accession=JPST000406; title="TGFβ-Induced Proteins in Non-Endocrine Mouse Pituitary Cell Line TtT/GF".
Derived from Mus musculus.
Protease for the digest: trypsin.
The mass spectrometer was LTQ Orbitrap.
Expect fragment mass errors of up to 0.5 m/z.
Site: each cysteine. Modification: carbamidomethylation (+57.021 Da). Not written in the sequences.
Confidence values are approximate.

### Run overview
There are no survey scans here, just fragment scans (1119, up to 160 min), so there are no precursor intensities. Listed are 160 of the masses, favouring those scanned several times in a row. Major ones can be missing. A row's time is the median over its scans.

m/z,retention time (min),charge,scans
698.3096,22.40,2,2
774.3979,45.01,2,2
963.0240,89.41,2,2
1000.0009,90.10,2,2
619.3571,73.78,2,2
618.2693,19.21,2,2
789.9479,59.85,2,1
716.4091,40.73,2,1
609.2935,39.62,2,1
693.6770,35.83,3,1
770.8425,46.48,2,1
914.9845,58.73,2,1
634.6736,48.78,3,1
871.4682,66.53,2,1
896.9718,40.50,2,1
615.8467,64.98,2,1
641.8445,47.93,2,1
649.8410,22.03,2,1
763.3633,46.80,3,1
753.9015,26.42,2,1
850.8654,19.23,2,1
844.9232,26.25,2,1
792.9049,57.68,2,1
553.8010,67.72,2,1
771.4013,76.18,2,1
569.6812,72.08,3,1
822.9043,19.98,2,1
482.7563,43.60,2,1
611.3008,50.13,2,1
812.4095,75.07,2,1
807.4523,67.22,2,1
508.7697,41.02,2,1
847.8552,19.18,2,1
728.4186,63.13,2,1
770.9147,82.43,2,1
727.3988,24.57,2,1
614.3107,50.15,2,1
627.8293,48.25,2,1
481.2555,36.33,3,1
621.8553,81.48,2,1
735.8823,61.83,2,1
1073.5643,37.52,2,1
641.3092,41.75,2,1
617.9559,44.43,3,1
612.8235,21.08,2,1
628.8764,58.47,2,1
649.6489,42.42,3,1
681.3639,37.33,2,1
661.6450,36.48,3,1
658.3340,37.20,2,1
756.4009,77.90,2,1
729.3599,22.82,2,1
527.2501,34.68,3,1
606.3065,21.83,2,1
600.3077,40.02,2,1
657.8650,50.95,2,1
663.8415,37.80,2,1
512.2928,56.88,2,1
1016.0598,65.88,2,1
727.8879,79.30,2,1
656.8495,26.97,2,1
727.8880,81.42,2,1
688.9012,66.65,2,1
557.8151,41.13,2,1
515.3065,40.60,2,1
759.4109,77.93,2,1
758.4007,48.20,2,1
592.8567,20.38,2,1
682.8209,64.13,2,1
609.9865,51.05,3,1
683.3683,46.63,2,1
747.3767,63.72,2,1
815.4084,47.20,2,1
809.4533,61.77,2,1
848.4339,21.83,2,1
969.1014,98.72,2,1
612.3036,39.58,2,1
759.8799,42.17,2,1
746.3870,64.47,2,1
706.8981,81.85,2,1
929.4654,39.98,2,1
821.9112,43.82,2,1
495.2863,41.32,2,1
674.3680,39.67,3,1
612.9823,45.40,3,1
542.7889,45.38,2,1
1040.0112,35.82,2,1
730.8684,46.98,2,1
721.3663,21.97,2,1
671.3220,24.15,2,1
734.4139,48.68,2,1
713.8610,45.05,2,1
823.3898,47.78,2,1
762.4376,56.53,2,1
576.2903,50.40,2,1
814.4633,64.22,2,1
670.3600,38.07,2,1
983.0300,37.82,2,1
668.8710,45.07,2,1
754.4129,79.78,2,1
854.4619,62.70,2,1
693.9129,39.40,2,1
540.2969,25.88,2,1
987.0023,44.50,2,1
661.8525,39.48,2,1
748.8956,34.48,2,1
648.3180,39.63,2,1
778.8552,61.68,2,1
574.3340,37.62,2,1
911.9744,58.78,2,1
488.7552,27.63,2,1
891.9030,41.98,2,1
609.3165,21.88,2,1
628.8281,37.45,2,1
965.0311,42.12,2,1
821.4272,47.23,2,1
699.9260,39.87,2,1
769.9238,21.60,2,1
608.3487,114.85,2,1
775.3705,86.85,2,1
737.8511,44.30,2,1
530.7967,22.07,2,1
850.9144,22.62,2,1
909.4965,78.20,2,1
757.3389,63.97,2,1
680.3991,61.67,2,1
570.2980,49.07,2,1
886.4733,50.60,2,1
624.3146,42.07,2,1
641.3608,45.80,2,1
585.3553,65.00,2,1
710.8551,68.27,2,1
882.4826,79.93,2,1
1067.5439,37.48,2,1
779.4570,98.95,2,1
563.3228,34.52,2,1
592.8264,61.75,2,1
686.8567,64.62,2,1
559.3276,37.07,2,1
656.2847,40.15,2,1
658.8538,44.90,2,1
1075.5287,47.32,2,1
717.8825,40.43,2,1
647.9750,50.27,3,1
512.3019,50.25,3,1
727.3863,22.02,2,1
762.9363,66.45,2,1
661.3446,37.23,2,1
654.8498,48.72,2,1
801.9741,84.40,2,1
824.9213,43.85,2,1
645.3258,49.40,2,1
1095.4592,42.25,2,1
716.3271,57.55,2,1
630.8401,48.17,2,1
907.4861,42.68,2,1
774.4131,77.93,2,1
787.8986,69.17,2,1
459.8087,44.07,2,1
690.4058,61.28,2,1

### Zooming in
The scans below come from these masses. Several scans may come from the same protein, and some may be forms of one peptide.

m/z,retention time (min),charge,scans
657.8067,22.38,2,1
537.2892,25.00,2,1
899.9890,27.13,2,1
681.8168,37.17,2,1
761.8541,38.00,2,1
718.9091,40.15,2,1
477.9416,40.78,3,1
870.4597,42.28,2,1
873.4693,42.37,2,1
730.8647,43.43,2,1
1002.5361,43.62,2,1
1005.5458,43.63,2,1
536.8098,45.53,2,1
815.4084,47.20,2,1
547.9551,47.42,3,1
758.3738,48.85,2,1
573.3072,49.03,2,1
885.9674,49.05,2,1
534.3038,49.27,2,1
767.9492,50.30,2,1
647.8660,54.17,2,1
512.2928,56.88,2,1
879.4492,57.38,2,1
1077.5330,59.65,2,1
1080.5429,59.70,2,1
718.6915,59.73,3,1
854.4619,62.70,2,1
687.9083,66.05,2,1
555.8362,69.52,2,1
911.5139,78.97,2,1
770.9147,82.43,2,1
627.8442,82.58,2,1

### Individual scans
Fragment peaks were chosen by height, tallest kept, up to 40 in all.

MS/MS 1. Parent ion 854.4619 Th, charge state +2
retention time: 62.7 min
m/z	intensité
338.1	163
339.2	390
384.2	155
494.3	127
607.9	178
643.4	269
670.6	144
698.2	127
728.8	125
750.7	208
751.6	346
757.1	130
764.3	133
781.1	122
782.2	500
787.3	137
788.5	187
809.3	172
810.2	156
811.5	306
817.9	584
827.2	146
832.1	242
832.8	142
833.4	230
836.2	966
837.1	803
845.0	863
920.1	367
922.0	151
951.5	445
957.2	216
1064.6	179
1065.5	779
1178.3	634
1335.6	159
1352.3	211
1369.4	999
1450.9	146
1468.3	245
Peak identities:
m/z 339.2: y_3 +VSK[+6.0201]
m/z 751.6: y_7
m/z 951.5: y_9 +SL
m/z 1065.5: y_10 +N
m/z 1178.3: y_11 +L
m/z 643.4: b_5
m/z 757.1: b_6 +N
m/z 957.2: b_8 +SL
m/z 1369.4: b_12
m/z 384.2: b_3-H2O
m/z 827.2: b_7-NH3
m/z 845.0: prec-H2O++
Likeliest peptide: WTNQLNSLNQAVVSK[+6.0201] (0.85)

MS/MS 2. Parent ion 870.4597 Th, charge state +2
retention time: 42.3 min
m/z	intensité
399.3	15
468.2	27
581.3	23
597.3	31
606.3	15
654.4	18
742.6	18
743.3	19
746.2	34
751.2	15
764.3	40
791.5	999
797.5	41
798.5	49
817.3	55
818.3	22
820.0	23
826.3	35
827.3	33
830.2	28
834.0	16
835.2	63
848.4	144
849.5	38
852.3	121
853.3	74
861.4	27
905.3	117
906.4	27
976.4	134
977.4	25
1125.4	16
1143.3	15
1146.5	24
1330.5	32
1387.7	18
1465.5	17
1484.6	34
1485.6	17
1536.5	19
Peak identities:
m/z 597.3: y_7
m/z 751.2: y_9 +PG
m/z 848.4: y_10 +P
m/z 905.3: y_11 +G
m/z 976.4: y_12 +A
m/z 1146.5: y_14 +GI
m/z 1330.5: y_16 +PS
m/z 1484.6: y_18 +PG
m/z 791.5: y_19++ +P
m/z 820.0: y_20++ +G
m/z 764.3: b_9
m/z 835.2: b_10 +A
m/z 1465.5: b_18
m/z 830.2: y_10-H2O
m/z 746.2: b_9-H2O
m/z 817.3: b_10-H2O
m/z 1125.4: b_14-H2O
m/z 861.4: prec-H2O++
m/z 818.3: b_10-H2O M+1
m/z 849.5: y_10 M+1
m/z 906.4: y_11 M+1
m/z 977.4: y_12 M+1
m/z 1485.6: y_18 M+1
Likeliest peptide: TGPPGPSGIAGPPGPPGAAGK (0.99)

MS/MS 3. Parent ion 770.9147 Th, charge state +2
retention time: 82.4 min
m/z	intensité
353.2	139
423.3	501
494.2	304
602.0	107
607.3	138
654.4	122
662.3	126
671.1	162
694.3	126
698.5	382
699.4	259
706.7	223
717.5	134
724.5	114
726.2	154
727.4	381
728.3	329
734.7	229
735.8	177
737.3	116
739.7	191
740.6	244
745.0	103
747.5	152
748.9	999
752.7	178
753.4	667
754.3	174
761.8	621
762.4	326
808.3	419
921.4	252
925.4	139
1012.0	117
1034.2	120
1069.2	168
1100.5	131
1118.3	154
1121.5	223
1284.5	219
Peak identities:
m/z 423.3: y_4
m/z 494.2: y_5 +A
m/z 607.3: y_6 +L
m/z 694.3: y_7 +S
m/z 808.3: y_8 +N
m/z 921.4: y_9 +L
m/z 1121.5: y_11 +SL
m/z 727.4: y_14++ +QGF
m/z 654.4: y_13-H2O++
m/z 1100.5: b_11-H2O
m/z 761.8: prec-H2O++
Likeliest peptide: SQGFSLLNSLAGANR[+6.0201] (0.99)

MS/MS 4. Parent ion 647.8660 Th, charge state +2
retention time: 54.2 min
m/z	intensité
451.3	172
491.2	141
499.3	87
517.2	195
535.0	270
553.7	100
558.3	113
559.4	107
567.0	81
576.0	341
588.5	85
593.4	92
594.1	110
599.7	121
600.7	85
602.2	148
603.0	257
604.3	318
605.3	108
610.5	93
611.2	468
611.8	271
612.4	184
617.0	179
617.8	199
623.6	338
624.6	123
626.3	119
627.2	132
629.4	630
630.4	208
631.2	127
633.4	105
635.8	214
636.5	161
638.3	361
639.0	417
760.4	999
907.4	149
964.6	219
Peak identities:
m/z 451.3: y_4
m/z 760.4: y_7 +PLV
m/z 907.4: y_8 +F
m/z 964.6: y_9 +G
m/z 553.7: y_11++ +AA
m/z 535.0: b_6
m/z 639.0: prec-H2O++
Likeliest peptide: TSAAGFPLVAAQR[+6.0201] (0.75)

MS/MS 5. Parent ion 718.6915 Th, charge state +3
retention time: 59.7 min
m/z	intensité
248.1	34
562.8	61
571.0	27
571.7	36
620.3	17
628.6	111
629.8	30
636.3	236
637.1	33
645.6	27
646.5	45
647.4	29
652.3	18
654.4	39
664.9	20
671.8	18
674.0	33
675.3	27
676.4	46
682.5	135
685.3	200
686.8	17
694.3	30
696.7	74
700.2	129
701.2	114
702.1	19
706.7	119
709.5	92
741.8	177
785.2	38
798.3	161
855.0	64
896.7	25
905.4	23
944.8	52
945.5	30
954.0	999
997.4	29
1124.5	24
Peak identities:
m/z 571.7: y_11++
m/z 628.6: y_12++ +N
m/z 685.3: y_13++ +L
m/z 741.8: y_14++ +L
m/z 855.0: y_16++ +LL
m/z 905.4: y_17++ +T
m/z 954.0: y_18++ +P
m/z 636.3: y_18+++
m/z 997.4: y_19++ +S
m/z 248.1: b_2 +CS
m/z 785.2: b_7
m/z 1124.5: y_11-H2O
m/z 562.8: y_11-H2O++
m/z 676.4: y_13-H2O++
m/z 654.4: b_6-H2O
m/z 798.3: y_15++ or y_7-NH3
Likeliest peptide: CSPTLLLLNGQAACHSAQGR (0.90)

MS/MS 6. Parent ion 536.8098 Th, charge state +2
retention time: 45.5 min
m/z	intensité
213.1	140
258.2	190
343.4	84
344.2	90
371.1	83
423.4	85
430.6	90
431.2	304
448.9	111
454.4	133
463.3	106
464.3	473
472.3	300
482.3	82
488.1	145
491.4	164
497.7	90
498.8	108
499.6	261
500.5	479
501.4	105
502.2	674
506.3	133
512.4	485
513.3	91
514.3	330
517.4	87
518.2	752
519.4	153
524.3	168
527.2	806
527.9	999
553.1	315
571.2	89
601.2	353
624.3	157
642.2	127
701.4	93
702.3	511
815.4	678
Peak identities:
m/z 344.2: y_2 +YR[+6.0201]
m/z 431.2: y_3 +S
m/z 502.2: y_4 +A
m/z 601.2: y_5 +V
m/z 702.3: y_6 +T
m/z 815.4: y_7 +L
m/z 258.2: b_3 +TGV
m/z 371.1: b_4 +L
m/z 472.3: b_5 +T
m/z 571.2: b_6 +V
m/z 642.2: b_7 +A
m/z 624.3: b_7-H2O
m/z 527.9: prec-H2O++
Likeliest peptide: TGVLTVASYR[+6.0201] (0.99)

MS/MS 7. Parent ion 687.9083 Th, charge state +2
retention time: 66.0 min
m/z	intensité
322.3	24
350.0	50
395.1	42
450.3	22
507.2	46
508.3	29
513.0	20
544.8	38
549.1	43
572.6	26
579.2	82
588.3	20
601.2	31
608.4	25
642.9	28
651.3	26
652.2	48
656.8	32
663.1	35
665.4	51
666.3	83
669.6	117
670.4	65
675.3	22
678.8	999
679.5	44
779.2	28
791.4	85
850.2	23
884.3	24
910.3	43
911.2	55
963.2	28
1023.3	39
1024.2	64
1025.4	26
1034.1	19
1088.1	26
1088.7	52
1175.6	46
Peak identities:
m/z 395.1: y_4
m/z 579.2: y_6 +AL
m/z 791.4: y_8 +VI
m/z 1088.7: y_11 +PSI
m/z 544.8: y_11++
m/z 1175.6: y_12 +S
m/z 675.3: y_7-NH3
m/z 666.3: b_7-NH3
m/z 678.8: prec-H2O++
Likeliest peptide: QASPSIVIALAGNK[+6.0201] (0.85)

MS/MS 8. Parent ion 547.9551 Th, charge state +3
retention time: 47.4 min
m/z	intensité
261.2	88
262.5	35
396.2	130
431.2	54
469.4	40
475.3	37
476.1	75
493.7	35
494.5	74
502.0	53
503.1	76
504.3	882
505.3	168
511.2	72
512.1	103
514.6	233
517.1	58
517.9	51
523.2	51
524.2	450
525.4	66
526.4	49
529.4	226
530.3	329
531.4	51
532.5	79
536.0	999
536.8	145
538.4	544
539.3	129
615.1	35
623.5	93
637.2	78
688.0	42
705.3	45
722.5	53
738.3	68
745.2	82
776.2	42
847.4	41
Peak identities:
m/z 396.2: y_3 +QSR[+6.0201]
m/z 524.2: y_4 +Q
m/z 637.2: y_5 +L
m/z 738.3: y_6 +T
m/z 469.4: y_8++ +AQ
m/z 705.3: b_5
m/z 776.2: b_6 +A
m/z 503.1: b_8++ +QT
m/z 623.5: b_10++ +LQ
m/z 688.0: b_11++ +Q
m/z 745.2: y_12-H2O++
m/z 525.4: y_4 M+1
Likeliest peptide: K[+6.0201]YEMFAQTLQQSR[+6.0201] (0.99)

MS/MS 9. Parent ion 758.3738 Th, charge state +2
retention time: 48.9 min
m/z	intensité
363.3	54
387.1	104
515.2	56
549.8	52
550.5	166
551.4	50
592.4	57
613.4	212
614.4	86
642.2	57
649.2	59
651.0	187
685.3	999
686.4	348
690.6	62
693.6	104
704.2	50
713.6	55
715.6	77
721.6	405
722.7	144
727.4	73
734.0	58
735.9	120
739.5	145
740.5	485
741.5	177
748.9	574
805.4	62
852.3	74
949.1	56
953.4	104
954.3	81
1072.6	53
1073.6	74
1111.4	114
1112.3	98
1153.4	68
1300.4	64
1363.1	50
Peak identities:
m/z 387.1: y_3 +PHK[+6.0201]
m/z 852.3: y_7
m/z 953.4: y_8 +T
m/z 1153.4: y_10 +SL
m/z 651.0: y_11++ +F
m/z 1111.4: b_10-H2O
m/z 748.9: prec-H2O++
m/z 954.3: y_8 M+1
m/z 1112.3: b_10-H2O M+1
Likeliest peptide: SQFSLTNGMYPHK[+6.0201] (0.99)

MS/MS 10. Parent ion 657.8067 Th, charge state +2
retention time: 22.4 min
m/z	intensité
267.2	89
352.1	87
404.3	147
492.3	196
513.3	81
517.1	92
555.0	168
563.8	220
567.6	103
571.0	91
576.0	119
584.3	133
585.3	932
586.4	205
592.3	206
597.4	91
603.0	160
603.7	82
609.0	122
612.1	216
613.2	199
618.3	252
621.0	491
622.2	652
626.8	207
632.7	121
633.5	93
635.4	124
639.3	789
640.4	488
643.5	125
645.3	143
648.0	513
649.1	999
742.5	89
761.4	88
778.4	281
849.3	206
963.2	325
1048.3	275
Peak identities:
m/z 267.2: y_3 +GGK[+6.0201]
m/z 404.3: y_4 +H
m/z 517.1: y_5 +L
m/z 618.3: y_6 +T
m/z 778.4: y_7 +C
m/z 849.3: y_8 +A
m/z 963.2: y_9 +N
m/z 563.8: y_10++ +Y
m/z 592.3: y_11++ +G
m/z 352.1: b_3 +MGY
m/z 1048.3: b_9
m/z 761.4: y_7-NH3
m/z 649.1: prec-H2O++
Likeliest peptide: MGYNACTLHGGK[+6.0201] (0.99)

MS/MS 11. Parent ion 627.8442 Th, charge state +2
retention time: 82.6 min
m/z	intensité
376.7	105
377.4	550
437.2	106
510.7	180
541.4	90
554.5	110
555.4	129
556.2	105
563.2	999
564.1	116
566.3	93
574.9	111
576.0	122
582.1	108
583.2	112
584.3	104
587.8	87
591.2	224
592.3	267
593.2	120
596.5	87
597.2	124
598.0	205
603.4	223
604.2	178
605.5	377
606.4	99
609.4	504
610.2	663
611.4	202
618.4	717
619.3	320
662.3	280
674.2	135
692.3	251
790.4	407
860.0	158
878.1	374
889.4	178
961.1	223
Peak identities:
m/z 563.2: y_4
m/z 662.3: y_5 +V
m/z 790.4: y_6 +Q
m/z 889.4: y_7 +V
m/z 510.7: y_8++ +M
m/z 554.5: y_9++ +S
m/z 692.3: b_6
m/z 674.2: b_6-H2O
m/z 437.2: a_4
m/z 618.4: prec-H2O++
m/z 564.1: y_4 M+1
Likeliest peptide: FSMVQVWPVR[+6.0201] (0.99)

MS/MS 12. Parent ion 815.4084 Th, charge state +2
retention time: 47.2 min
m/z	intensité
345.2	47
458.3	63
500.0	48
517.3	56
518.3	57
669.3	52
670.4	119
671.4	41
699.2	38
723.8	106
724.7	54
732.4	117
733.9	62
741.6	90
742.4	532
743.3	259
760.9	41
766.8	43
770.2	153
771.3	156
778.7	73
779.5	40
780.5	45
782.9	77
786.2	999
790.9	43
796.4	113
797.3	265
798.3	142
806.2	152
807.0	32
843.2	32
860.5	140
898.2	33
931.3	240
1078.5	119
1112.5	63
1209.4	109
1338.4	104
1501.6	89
Peak identities:
m/z 518.3: y_4
m/z 732.4: y_6 +TL
m/z 860.5: y_7 +Q
m/z 931.3: y_8 +A
m/z 1078.5: y_9 +F
m/z 1209.4: y_10 +M
m/z 1338.4: y_11 +E
m/z 1501.6: y_12 +Y
m/z 699.2: b_5
m/z 770.2: b_6 +A
m/z 898.2: b_7 +Q
m/z 1112.5: b_9 +TL
m/z 843.2: y_7-NH3
m/z 742.4: y_12-H2O++
m/z 806.2: prec-H2O++
Likeliest peptide: KYEMFAQTLQQSR (0.99)

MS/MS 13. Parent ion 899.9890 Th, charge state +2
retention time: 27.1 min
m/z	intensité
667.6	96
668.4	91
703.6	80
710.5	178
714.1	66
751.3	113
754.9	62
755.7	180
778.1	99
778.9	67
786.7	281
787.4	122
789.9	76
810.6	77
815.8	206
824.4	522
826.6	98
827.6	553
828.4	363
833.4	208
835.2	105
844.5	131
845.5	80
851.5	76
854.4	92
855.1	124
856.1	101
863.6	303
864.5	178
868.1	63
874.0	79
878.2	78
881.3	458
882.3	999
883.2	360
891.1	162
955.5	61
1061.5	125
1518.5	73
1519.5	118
Peak identities:
m/z 844.5: y_7
m/z 787.4: y_13++
m/z 955.5: b_8
m/z 824.4: b_14++
m/z 778.1: y_13-H2O++
m/z 891.1: prec-H2O++
m/z 845.5: y_7 M+1
Likeliest peptide: LITQTFNHHNQLAQK[+6.0201] (0.30)

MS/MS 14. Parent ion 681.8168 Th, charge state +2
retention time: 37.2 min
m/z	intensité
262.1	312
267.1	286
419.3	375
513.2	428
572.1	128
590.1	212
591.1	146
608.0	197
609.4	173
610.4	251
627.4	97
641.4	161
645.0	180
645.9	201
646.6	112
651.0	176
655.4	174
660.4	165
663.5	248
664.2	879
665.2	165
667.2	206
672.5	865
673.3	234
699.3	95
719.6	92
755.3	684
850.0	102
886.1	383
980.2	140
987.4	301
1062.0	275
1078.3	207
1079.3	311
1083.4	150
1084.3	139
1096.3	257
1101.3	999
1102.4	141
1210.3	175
Peak identities:
m/z 267.1: y_2 +NK[+6.0201]
m/z 513.2: y_4 +FV
m/z 641.4: y_5 +Q
m/z 755.3: y_6 +N
m/z 886.1: y_7 +M
m/z 987.4: y_8 +T
m/z 1101.3: y_9 +N
m/z 262.1: b_2 +TC
m/z 608.0: b_5 +NTM
m/z 850.0: b_7 +NQ
m/z 1096.3: b_9 +FV
m/z 1210.3: b_10 +N
m/z 1083.4: y_9-H2O
m/z 590.1: b_5-H2O
m/z 980.2: b_8-NH3
m/z 1078.3: b_9-H2O
m/z 1079.3: b_9-NH3
m/z 672.5: prec-H2O++
m/z 1102.4: y_9 M+1
Likeliest peptide: TCNTMNQFVNK[+6.0201] (0.99)

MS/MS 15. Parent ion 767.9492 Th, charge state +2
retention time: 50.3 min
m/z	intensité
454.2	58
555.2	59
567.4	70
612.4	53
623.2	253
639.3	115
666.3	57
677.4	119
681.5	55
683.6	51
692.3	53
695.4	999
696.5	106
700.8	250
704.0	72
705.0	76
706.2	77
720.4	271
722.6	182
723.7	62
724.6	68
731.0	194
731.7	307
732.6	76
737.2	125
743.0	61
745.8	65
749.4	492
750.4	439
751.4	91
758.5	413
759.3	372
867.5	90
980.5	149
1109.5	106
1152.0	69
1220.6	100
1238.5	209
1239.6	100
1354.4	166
Peak identities:
m/z 454.2: y_4
m/z 567.4: y_5 +L
m/z 666.3: y_6 +V
m/z 867.5: y_8 +SN
m/z 980.5: y_9 +L
m/z 1109.5: y_10 +E
m/z 1238.5: y_11 +E
m/z 700.8: y_12++ +R[+6.0201]
m/z 555.2: b_4
m/z 612.4: b_11++
m/z 1220.6: y_11-H2O
m/z 758.5: prec-H2O++
m/z 1239.6: y_11 M+1
Likeliest peptide: K[+6.0201]R[+6.0201]EELSNVLAAMR[+6.0201] (0.99)

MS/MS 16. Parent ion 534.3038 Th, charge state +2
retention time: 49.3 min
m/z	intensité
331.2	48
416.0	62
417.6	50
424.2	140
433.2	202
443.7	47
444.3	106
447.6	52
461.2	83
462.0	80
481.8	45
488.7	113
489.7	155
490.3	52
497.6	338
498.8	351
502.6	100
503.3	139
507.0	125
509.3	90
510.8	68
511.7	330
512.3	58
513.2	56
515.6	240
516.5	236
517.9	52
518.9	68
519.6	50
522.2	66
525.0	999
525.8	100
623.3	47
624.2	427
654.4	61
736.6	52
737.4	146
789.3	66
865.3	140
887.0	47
Peak identities:
m/z 624.2: y_5
m/z 737.4: y_6 +I
m/z 865.3: y_7 +Q
m/z 433.2: y_7++
m/z 331.2: b_3 +TTQ
m/z 444.3: b_4 +I
m/z 525.0: prec-H2O++
Likeliest peptide: TTQIGCLLR[+6.0201] (0.98)

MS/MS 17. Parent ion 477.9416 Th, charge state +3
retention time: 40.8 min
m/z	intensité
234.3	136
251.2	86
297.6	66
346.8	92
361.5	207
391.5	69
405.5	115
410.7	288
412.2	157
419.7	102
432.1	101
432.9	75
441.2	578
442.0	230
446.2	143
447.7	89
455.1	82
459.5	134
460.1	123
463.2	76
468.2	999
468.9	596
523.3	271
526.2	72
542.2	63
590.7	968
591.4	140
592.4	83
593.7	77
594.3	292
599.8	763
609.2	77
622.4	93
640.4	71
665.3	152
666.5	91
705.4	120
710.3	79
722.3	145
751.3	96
Peak identities:
m/z 523.3: y_4
m/z 594.3: y_5 +A
m/z 297.6: y_5++
m/z 665.3: y_6 +A
m/z 722.3: y_7 +G
m/z 412.2: y_8++ +T
m/z 599.8: y_11++ +PFM
m/z 609.2: b_5
m/z 710.3: b_6 +T
m/z 419.7: b_8++ +GA
m/z 455.1: b_9++ +A
m/z 640.4: b_12++ +EQI
m/z 542.2: y_10-H2O++
m/z 346.8: b_6-H2O++
m/z 410.7: b_8-H2O++
m/z 446.2: b_9-H2O++
Likeliest peptide: VK[+6.0201]PFMTGAAEQIK[+6.0201] (0.99)

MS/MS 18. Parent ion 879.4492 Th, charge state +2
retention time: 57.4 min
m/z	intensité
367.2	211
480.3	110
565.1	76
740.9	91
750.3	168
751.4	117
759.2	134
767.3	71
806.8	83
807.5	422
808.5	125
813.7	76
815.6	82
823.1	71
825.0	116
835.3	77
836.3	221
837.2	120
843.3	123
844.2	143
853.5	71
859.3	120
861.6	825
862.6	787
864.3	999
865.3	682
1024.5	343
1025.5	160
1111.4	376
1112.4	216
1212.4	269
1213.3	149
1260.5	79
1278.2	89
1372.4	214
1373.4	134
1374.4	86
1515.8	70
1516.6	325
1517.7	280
Peak identities:
m/z 367.2: y_3 +TLK[+6.0201]
m/z 480.3: y_4 +I
m/z 767.3: y_7 +SSI
m/z 864.3: y_8 +P
m/z 1024.5: y_9 +C
m/z 1111.4: y_10 +S
m/z 1212.4: y_11 +T
m/z 1372.4: y_12 +C
m/z 1516.6: y_14 +GS
m/z 759.2: y_14++
m/z 823.1: y_15++ +Q
m/z 1278.2: b_12
m/z 813.7: y_15-H2O++
m/z 1260.5: b_12-H2O
m/z 865.3: y_8 M+1
m/z 1025.5: y_9 M+1
m/z 1112.4: y_10 M+1
m/z 1213.3: y_11 M+1
m/z 1517.7: y_14 M+1
Likeliest peptide: LQGSCTSCPSSIITLK[+6.0201] (0.99)

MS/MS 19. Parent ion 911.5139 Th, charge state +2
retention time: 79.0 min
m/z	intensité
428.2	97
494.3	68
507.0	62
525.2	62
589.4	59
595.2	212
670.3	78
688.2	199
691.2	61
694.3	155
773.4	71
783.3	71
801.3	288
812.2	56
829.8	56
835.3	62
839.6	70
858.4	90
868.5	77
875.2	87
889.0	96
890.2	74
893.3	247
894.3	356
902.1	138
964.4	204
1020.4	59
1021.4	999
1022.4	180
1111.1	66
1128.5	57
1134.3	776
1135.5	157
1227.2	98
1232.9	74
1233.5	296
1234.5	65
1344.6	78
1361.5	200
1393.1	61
Peak identities:
m/z 494.3: y_5
m/z 595.2: y_6 +T
m/z 694.3: y_7 +V
m/z 964.4: y_10 +GNV
m/z 1021.4: y_11 +G
m/z 1134.3: y_12 +I
m/z 1233.5: y_13 +V
m/z 1361.5: y_14 +Q
m/z 829.8: y_17++ +PSL
m/z 688.2: b_6
m/z 801.3: b_7 +I
m/z 858.4: b_8 +G
m/z 1128.5: b_11 +GNV
m/z 1344.6: y_14-NH3
m/z 670.3: b_6-H2O
m/z 783.3: b_7-H2O
m/z 773.4: a_7
m/z 1022.4: y_11 M+1
m/z 1135.5: y_12 M+1
m/z 1234.5: y_13 M+1
Likeliest peptide: YPSLQVIGGNVVTAAQAK[+6.0201] (0.99)

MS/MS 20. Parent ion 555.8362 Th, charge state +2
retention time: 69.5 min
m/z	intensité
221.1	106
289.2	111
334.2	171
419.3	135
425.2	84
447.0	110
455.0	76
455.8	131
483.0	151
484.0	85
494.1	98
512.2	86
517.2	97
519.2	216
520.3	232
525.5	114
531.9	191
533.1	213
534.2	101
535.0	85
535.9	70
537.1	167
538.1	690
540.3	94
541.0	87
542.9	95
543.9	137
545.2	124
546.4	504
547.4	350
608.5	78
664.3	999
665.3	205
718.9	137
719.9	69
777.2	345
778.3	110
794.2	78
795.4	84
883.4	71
Peak identities:
m/z 494.1: y_5
m/z 664.3: y_7 +GL
m/z 777.2: y_8 +I
m/z 221.1: b_2 +YG
m/z 334.2: b_3 +L
m/z 447.0: b_4 +I
m/z 883.4: b_9-H2O
m/z 546.4: prec-H2O++
m/z 665.3: y_7 M+1
m/z 778.3: y_8 M+1
Likeliest peptide: YGLIGLNGIGK[+6.0201] (0.30)

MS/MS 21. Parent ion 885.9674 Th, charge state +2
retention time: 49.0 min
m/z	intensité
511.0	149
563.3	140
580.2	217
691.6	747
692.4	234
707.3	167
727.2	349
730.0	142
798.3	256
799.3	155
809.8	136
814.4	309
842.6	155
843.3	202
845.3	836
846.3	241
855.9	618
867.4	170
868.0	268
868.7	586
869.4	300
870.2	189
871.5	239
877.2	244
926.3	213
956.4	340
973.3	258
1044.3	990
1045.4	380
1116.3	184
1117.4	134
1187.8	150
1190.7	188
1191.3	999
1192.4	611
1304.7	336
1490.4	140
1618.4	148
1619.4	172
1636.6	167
Peak identities:
m/z 511.0: y_5
m/z 845.3: y_8 +GNY
m/z 973.3: y_9 +Q
m/z 1044.3: y_10 +A
m/z 1191.3: y_11 +F
m/z 1304.7: y_12 +L
m/z 1636.6: y_15 +FNA
m/z 580.2: b_5
m/z 727.2: b_6 +F
m/z 798.3: b_7 +A
m/z 926.3: b_8 +Q
m/z 563.3: b_5-NH3
m/z 809.8: b_15++ or y_15-H2O++
m/z 799.3: b_7 M+1
m/z 846.3: y_8 M+1
m/z 1045.4: y_10 M+1
m/z 1192.4: y_11 M+1
Likeliest peptide: K[+6.0201]FNALFAQGNYSEAAK[+6.0201] (0.99)

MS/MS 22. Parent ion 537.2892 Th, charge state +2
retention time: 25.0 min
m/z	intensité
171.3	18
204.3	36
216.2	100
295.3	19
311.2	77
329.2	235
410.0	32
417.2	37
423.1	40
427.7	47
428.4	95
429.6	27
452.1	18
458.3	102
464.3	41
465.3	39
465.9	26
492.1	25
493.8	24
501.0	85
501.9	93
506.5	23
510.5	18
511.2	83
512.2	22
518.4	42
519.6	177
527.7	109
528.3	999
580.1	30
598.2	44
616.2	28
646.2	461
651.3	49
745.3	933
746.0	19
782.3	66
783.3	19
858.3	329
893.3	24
Peak identities:
m/z 458.3: y_3 +YNR[+6.0201]
m/z 646.2: y_5 +TS
m/z 745.3: y_6 +V
m/z 858.3: y_7 +I
m/z 216.2: b_2 +NT
m/z 329.2: b_3 +I
m/z 428.4: b_4 +V
m/z 616.2: b_6 +TS
m/z 893.3: b_8 +YN
m/z 311.2: b_3-H2O
m/z 511.2: b_5-H2O
m/z 598.2: b_6-H2O
m/z 528.3: prec-H2O++
Likeliest peptide: NTIVTSYNR[+6.0201] (0.99)

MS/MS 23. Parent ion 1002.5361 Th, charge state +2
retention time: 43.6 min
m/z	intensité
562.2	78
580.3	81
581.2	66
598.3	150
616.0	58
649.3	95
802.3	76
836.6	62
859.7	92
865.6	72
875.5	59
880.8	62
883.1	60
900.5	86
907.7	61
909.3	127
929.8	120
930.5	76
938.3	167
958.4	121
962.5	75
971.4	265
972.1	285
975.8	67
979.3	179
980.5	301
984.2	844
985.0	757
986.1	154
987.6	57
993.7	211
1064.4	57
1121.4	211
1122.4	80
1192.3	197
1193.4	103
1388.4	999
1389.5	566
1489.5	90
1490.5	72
Peak identities:
m/z 562.2: y_6
m/z 649.3: y_7 +S
m/z 1064.4: y_11
m/z 1121.4: y_12 +G
m/z 1192.3: y_13 +A
m/z 1388.4: y_15 +PV
m/z 1489.5: y_16 +T
m/z 859.7: y_18++ +QT
m/z 909.3: y_19++ +V
m/z 616.0: b_6
m/z 883.1: b_9 +PVA
m/z 900.5: y_19-H2O++
m/z 598.3: b_6-H2O
m/z 993.7: prec-H2O++
m/z 1122.4: y_12 M+1
m/z 1193.4: y_13 M+1
m/z 1389.5: y_15 M+1
m/z 1490.5: y_16 M+1
Likeliest peptide: SVVQTTPVAGSQSLSSGTVAK (0.90)

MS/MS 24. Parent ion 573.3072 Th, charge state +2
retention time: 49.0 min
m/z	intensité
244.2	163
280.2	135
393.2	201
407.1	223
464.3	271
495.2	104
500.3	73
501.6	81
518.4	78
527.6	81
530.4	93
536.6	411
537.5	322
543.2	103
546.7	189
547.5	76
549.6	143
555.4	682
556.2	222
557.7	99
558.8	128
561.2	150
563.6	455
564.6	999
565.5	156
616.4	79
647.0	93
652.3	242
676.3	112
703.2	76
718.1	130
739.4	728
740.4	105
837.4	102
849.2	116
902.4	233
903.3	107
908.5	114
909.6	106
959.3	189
Peak identities:
m/z 280.2: y_2 +VR[+6.0201]
m/z 393.2: y_3 +I
m/z 464.3: y_4 +A
m/z 652.3: y_6 +ST
m/z 739.4: y_7 +S
m/z 902.4: y_8 +Y
m/z 959.3: y_9 +G
m/z 244.2: b_2 +WG
m/z 407.1: b_3 +Y
m/z 564.6: prec-H2O++
m/z 740.4: y_7 M+1
m/z 903.3: y_8 M+1
Likeliest peptide: WGYSSTAIVR[+6.0201] (0.99)

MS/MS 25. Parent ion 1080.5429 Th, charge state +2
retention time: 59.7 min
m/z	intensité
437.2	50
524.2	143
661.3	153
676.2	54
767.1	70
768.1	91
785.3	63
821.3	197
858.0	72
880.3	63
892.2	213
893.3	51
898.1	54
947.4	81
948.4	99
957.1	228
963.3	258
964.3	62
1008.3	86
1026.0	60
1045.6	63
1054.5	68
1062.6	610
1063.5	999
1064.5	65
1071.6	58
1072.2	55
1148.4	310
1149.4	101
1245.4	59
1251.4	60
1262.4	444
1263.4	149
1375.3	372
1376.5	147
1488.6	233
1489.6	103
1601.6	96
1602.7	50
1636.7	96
Relative to scan 5, the neutral mass is about 6.02 Da heavier. Recurring here: that scan's b_7. Shifted by that mass, divided by the ion's charge: that scan's y_16++ to 858.0, y_18++ to 957.1.
Peak identities:
m/z 437.2: y_4
m/z 524.2: y_5 +S
m/z 661.3: y_6 +H
m/z 821.3: y_7 +C
m/z 892.2: y_8 +A
m/z 963.3: y_9 +A
m/z 1148.4: y_11 +GQ
m/z 1262.4: y_12 +N
m/z 1375.3: y_13 +L
m/z 1488.6: y_14 +L
m/z 1601.6: y_15 +L
m/z 858.0: y_16++ +L
m/z 957.1: y_18++ +PT
m/z 785.3: b_7
m/z 1636.7: b_15
m/z 1245.4: y_12-NH3
m/z 880.3: b_8-H2O
m/z 1251.4: b_12-NH3
m/z 1071.6: prec-H2O++
m/z 893.3: y_8 M+1
m/z 964.3: y_9 M+1
m/z 1149.4: y_11 M+1
m/z 1263.4: y_12 M+1
m/z 1376.5: y_13 M+1
m/z 1489.6: y_14 M+1
m/z 1602.7: y_15 M+1
Likeliest peptide: CSPTLLLLNGQAACHSAQGR[+6.0201] (0.99)

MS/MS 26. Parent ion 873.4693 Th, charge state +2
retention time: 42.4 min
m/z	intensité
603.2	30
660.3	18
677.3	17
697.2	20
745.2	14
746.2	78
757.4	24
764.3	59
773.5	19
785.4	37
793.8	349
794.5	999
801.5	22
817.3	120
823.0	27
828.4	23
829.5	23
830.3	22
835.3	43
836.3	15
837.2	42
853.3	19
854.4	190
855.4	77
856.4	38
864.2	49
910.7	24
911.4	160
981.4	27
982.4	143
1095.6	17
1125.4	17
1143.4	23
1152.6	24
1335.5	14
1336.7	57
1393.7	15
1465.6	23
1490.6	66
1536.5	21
Relative to scan 2, the neutral mass is about 6.02 Da heavier. Shared peaks include scan 2's b_9, b_10 and b_18. Moved by the same mass: that scan's y_7 to 603.2, y_9 to 757.4, y_10 to 854.4, y_11 to 911.4, y_12 to 982.4.
Peak identities:
m/z 603.2: y_7
m/z 660.3: y_8 +G
m/z 757.4: y_9 +P
m/z 854.4: y_10 +P
m/z 911.4: y_11 +G
m/z 982.4: y_12 +A
m/z 1152.6: y_14 +GI
m/z 1336.7: y_16 +PS
m/z 1490.6: y_18 +PG
m/z 794.5: y_19++ +P
m/z 823.0: y_20++ +G
m/z 764.3: b_9
m/z 835.3: b_10 +A
m/z 1143.4: b_14
m/z 1465.6: b_18
m/z 785.4: y_19-H2O++
m/z 746.2: b_9-H2O
m/z 817.3: b_10-H2O
m/z 855.4: y_10 M+1
Likeliest peptide: TGPPGPSGIAGPPGPPGAAGK[+6.0201] (0.99)

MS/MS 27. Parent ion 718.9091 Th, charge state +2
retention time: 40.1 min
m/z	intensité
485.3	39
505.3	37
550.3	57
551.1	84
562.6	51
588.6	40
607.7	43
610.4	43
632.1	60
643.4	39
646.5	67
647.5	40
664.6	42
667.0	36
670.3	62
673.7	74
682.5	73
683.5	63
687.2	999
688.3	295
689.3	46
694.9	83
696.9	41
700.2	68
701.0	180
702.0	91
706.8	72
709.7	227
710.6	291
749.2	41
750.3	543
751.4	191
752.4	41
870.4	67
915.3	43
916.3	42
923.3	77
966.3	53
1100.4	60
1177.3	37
Peak identities: -
Likeliest peptide: unknown

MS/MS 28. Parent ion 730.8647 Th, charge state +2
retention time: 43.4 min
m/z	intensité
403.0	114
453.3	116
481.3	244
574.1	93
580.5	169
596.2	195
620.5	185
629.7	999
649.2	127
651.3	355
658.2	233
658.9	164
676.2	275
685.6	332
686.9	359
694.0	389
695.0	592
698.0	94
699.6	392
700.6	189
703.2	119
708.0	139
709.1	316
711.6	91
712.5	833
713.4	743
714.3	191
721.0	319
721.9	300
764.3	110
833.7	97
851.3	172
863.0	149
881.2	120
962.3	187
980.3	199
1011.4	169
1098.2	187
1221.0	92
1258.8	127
Peak identities:
m/z 481.3: y_4
m/z 580.5: y_5 +V
m/z 651.3: y_6 +A
m/z 764.3: y_7 +L
m/z 851.3: y_8 +S
m/z 1011.4: y_9 +C
m/z 629.7: y_11++ +CS
m/z 881.2: b_8
m/z 980.3: b_9 +V
m/z 962.3: b_9-H2O
Likeliest peptide: TTCSCSLAVQLSK[+6.0201] (0.99)

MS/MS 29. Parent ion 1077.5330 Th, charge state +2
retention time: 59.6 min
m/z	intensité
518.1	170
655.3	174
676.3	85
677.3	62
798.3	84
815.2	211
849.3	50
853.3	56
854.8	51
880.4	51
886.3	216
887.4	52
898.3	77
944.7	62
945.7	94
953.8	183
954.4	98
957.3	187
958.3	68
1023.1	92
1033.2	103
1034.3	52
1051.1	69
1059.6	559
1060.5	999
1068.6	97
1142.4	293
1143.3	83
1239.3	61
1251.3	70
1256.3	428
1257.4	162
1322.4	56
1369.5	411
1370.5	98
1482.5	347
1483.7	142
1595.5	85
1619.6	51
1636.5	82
Relative to scan 25, the neutral mass is about 6.02 Da lighter. Recurring here: scan 25's b_15. Shifted by that mass: scan 25's y_5 to 518.1, y_6 to 655.3, y_7 to 815.2, y_8 to 886.3, y_9 to 957.3.
Peak identities:
m/z 518.1: y_5
m/z 655.3: y_6 +H
m/z 815.2: y_7 +C
m/z 886.3: y_8 +A
m/z 957.3: y_9 +A
m/z 1142.4: y_11 +GQ
m/z 1256.3: y_12 +N
m/z 1369.5: y_13 +L
m/z 1482.5: y_14 +L
m/z 1595.5: y_15 +L
m/z 854.8: y_16++ +L
m/z 954.4: y_18++ +PT
m/z 898.3: b_8
m/z 1636.5: b_15
m/z 1239.3: y_12-NH3
m/z 676.3: y_13-H2O++
m/z 880.4: b_8-H2O
m/z 1322.4: b_13-NH3
m/z 1619.6: b_15-NH3
m/z 853.3: b_16-H2O++
m/z 798.3: y_15++ or y_7-NH3
m/z 1068.6: prec-H2O++
m/z 887.4: y_8 M+1
m/z 958.3: y_9 M+1
m/z 1143.3: y_11 M+1
m/z 1257.4: y_12 M+1
m/z 1370.5: y_13 M+1
m/z 1483.7: y_14 M+1
Likeliest peptide: CSPTLLLLNGQAACHSAQGR (0.99)

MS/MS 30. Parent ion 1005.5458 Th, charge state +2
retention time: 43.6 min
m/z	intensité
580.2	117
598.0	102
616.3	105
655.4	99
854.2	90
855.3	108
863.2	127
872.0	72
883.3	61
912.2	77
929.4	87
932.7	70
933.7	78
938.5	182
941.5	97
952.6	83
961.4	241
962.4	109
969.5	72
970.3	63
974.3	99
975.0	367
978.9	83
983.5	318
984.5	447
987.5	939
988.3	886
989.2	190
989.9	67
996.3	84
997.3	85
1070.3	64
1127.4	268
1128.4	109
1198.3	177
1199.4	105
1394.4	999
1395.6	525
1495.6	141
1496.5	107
Compared with scan 23, the neutral mass is about 6.02 Da heavier. The peaks in common include scan 23's b_6 and b_9. Moved by the same mass: that scan's y_7 to 655.4, y_11 to 1070.3, y_12 to 1127.4, y_13 to 1198.3, y_15 to 1394.4.
Peak identities:
m/z 655.4: y_7
m/z 855.3: y_9 +SL
m/z 983.5: y_10 +Q
m/z 1070.3: y_11 +S
m/z 1127.4: y_12 +G
m/z 1198.3: y_13 +A
m/z 1394.4: y_15 +PV
m/z 1495.6: y_16 +T
m/z 863.2: y_18++ +QT
m/z 616.3: b_6
m/z 883.3: b_9 +PVA
m/z 598.0: b_6-H2O
m/z 996.3: prec-H2O++
m/z 1128.4: y_12 M+1
m/z 1199.4: y_13 M+1
m/z 1496.5: y_16 M+1
Likeliest peptide: SVVQTTPVAGSQSLSSGTVAK[+6.0201] (0.99)

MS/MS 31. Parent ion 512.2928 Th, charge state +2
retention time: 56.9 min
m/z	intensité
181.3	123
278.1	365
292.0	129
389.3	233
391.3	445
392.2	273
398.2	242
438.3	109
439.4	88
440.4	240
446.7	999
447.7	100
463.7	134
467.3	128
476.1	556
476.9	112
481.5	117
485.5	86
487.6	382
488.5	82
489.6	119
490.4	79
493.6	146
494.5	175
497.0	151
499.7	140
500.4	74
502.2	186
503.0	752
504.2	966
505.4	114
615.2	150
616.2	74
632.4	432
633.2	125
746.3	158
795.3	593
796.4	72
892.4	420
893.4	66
Peak identities:
m/z 181.3: y_1 +R[+6.0201]
m/z 278.1: y_2 +P
m/z 391.3: y_3 +L
m/z 504.2: y_4 +I
m/z 632.4: y_5 +Q
m/z 795.3: y_6 +Y
m/z 398.2: y_6++
m/z 892.4: y_7 +P
m/z 446.7: y_7++
m/z 746.3: b_6
m/z 502.2: b_4-H2O
m/z 615.2: b_5-H2O or y_5-NH3
m/z 503.0: prec-H2O++
m/z 505.4: y_4 M+1
m/z 796.4: y_6 M+1
m/z 893.4: y_7 M+1
Likeliest peptide: MPYQILPR[+6.0201] (0.99)

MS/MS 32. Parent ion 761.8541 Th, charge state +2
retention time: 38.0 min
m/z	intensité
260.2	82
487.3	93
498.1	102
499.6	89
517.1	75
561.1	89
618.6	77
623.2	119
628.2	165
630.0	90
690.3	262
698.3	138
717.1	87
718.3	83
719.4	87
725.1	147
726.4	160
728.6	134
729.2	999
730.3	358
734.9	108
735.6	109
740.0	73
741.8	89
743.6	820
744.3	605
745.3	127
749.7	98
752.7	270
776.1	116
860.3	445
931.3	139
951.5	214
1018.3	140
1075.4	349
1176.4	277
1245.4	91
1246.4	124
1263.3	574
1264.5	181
Peak identities:
m/z 561.1: y_5
m/z 729.2: y_7 +PA
m/z 860.3: y_8 +M
m/z 931.3: y_9 +A
m/z 1018.3: y_10 +S
m/z 1075.4: y_11 +G
m/z 1176.4: y_12 +T
m/z 1263.3: y_13 +S
m/z 1245.4: y_13-H2O
m/z 1246.4: y_13-NH3
m/z 623.2: y_13-H2O++
m/z 776.1: b_8-H2O
m/z 752.7: prec-H2O++
m/z 730.3: y_7 M+1
m/z 1264.5: y_13 M+1
Likeliest peptide: MQSTGSAMPASSSFK[+6.0201] (0.99)

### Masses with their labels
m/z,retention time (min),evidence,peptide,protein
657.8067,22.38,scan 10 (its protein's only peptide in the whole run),MGYNACTLHGGK[+6.0201],Ddx23 (rests on one peptide)
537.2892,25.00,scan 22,NTIVTSYNR[+6.0201],Aco2
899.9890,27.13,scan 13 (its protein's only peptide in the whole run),LITQTFNHHNQLAQK[+6.0201] (only a guess),"Nudc, if the peptide is right (rests on one peptide)"
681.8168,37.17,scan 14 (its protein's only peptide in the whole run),TCNTMNQFVNK[+6.0201],Cops6 (rests on one peptide)
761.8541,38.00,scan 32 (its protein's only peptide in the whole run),MQSTGSAMPASSSFK[+6.0201],Cep170 (rests on one peptide)
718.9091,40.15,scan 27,unknown,-
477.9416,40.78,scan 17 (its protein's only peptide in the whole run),VK[+6.0201]PFMTGAAEQIK[+6.0201],Tpt1 (rests on one peptide)
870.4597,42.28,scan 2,TGPPGPSGIAGPPGPPGAAGK,Col1a2
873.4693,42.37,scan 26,TGPPGPSGIAGPPGPPGAAGK[+6.0201],Col1a2
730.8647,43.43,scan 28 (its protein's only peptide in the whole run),TTCSCSLAVQLSK[+6.0201],Get3 (rests on one peptide)
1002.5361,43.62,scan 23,SVVQTTPVAGSQSLSSGTVAK,Srrm2
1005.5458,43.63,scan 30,SVVQTTPVAGSQSLSSGTVAK[+6.0201],Srrm2
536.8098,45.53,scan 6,TGVLTVASYR[+6.0201],P4ha2
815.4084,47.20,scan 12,KYEMFAQTLQQSR,Vcp
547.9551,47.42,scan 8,K[+6.0201]YEMFAQTLQQSR[+6.0201],Vcp
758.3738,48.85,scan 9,SQFSLTNGMYPHK[+6.0201],Rpl6
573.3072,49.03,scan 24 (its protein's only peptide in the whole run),WGYSSTAIVR[+6.0201],Gaa (rests on one peptide)
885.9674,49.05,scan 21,K[+6.0201]FNALFAQGNYSEAAK[+6.0201],Cltc
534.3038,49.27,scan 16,TTQIGCLLR[+6.0201],Ap2a2
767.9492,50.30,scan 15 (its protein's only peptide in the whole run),K[+6.0201]R[+6.0201]EELSNVLAAMR[+6.0201],Rpl36 (rests on one peptide)
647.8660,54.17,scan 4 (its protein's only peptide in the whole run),TSAAGFPLVAAQR[+6.0201] (uncertain),"Zc3hav1, if the peptide is right (rests on one peptide)"
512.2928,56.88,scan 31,MPYQILPR[+6.0201],Itga5
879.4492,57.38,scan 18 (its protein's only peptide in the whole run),LQGSCTSCPSSIITLK[+6.0201],Nfu1 (rests on one peptide)
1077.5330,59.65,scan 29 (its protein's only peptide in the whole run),CSPTLLLLNGQAACHSAQGR,Cope (rests on one peptide)
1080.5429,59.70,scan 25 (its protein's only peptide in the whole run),CSPTLLLLNGQAACHSAQGR[+6.0201],Cope (rests on one peptide)
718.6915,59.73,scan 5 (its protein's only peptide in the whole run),CSPTLLLLNGQAACHSAQGR,Cope (rests on one peptide)
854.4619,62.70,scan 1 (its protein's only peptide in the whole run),WTNQLNSLNQAVVSK[+6.0201],Cops2 (rests on one peptide)
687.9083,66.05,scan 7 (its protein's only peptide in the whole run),QASPSIVIALAGNK[+6.0201],Rab5b (rests on one peptide)
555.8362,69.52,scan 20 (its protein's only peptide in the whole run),YGLIGLNGIGK[+6.0201] (only a guess),"Abcf2, if the peptide is right (rests on one peptide)"
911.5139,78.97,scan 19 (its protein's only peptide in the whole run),YPSLQVIGGNVVTAAQAK[+6.0201],Impdh2 (rests on one peptide)
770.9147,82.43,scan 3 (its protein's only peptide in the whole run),SQGFSLLNSLAGANR[+6.0201],Aagab (rests on one peptide)
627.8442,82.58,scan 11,FSMVQVWPVR[+6.0201],Atp6v1a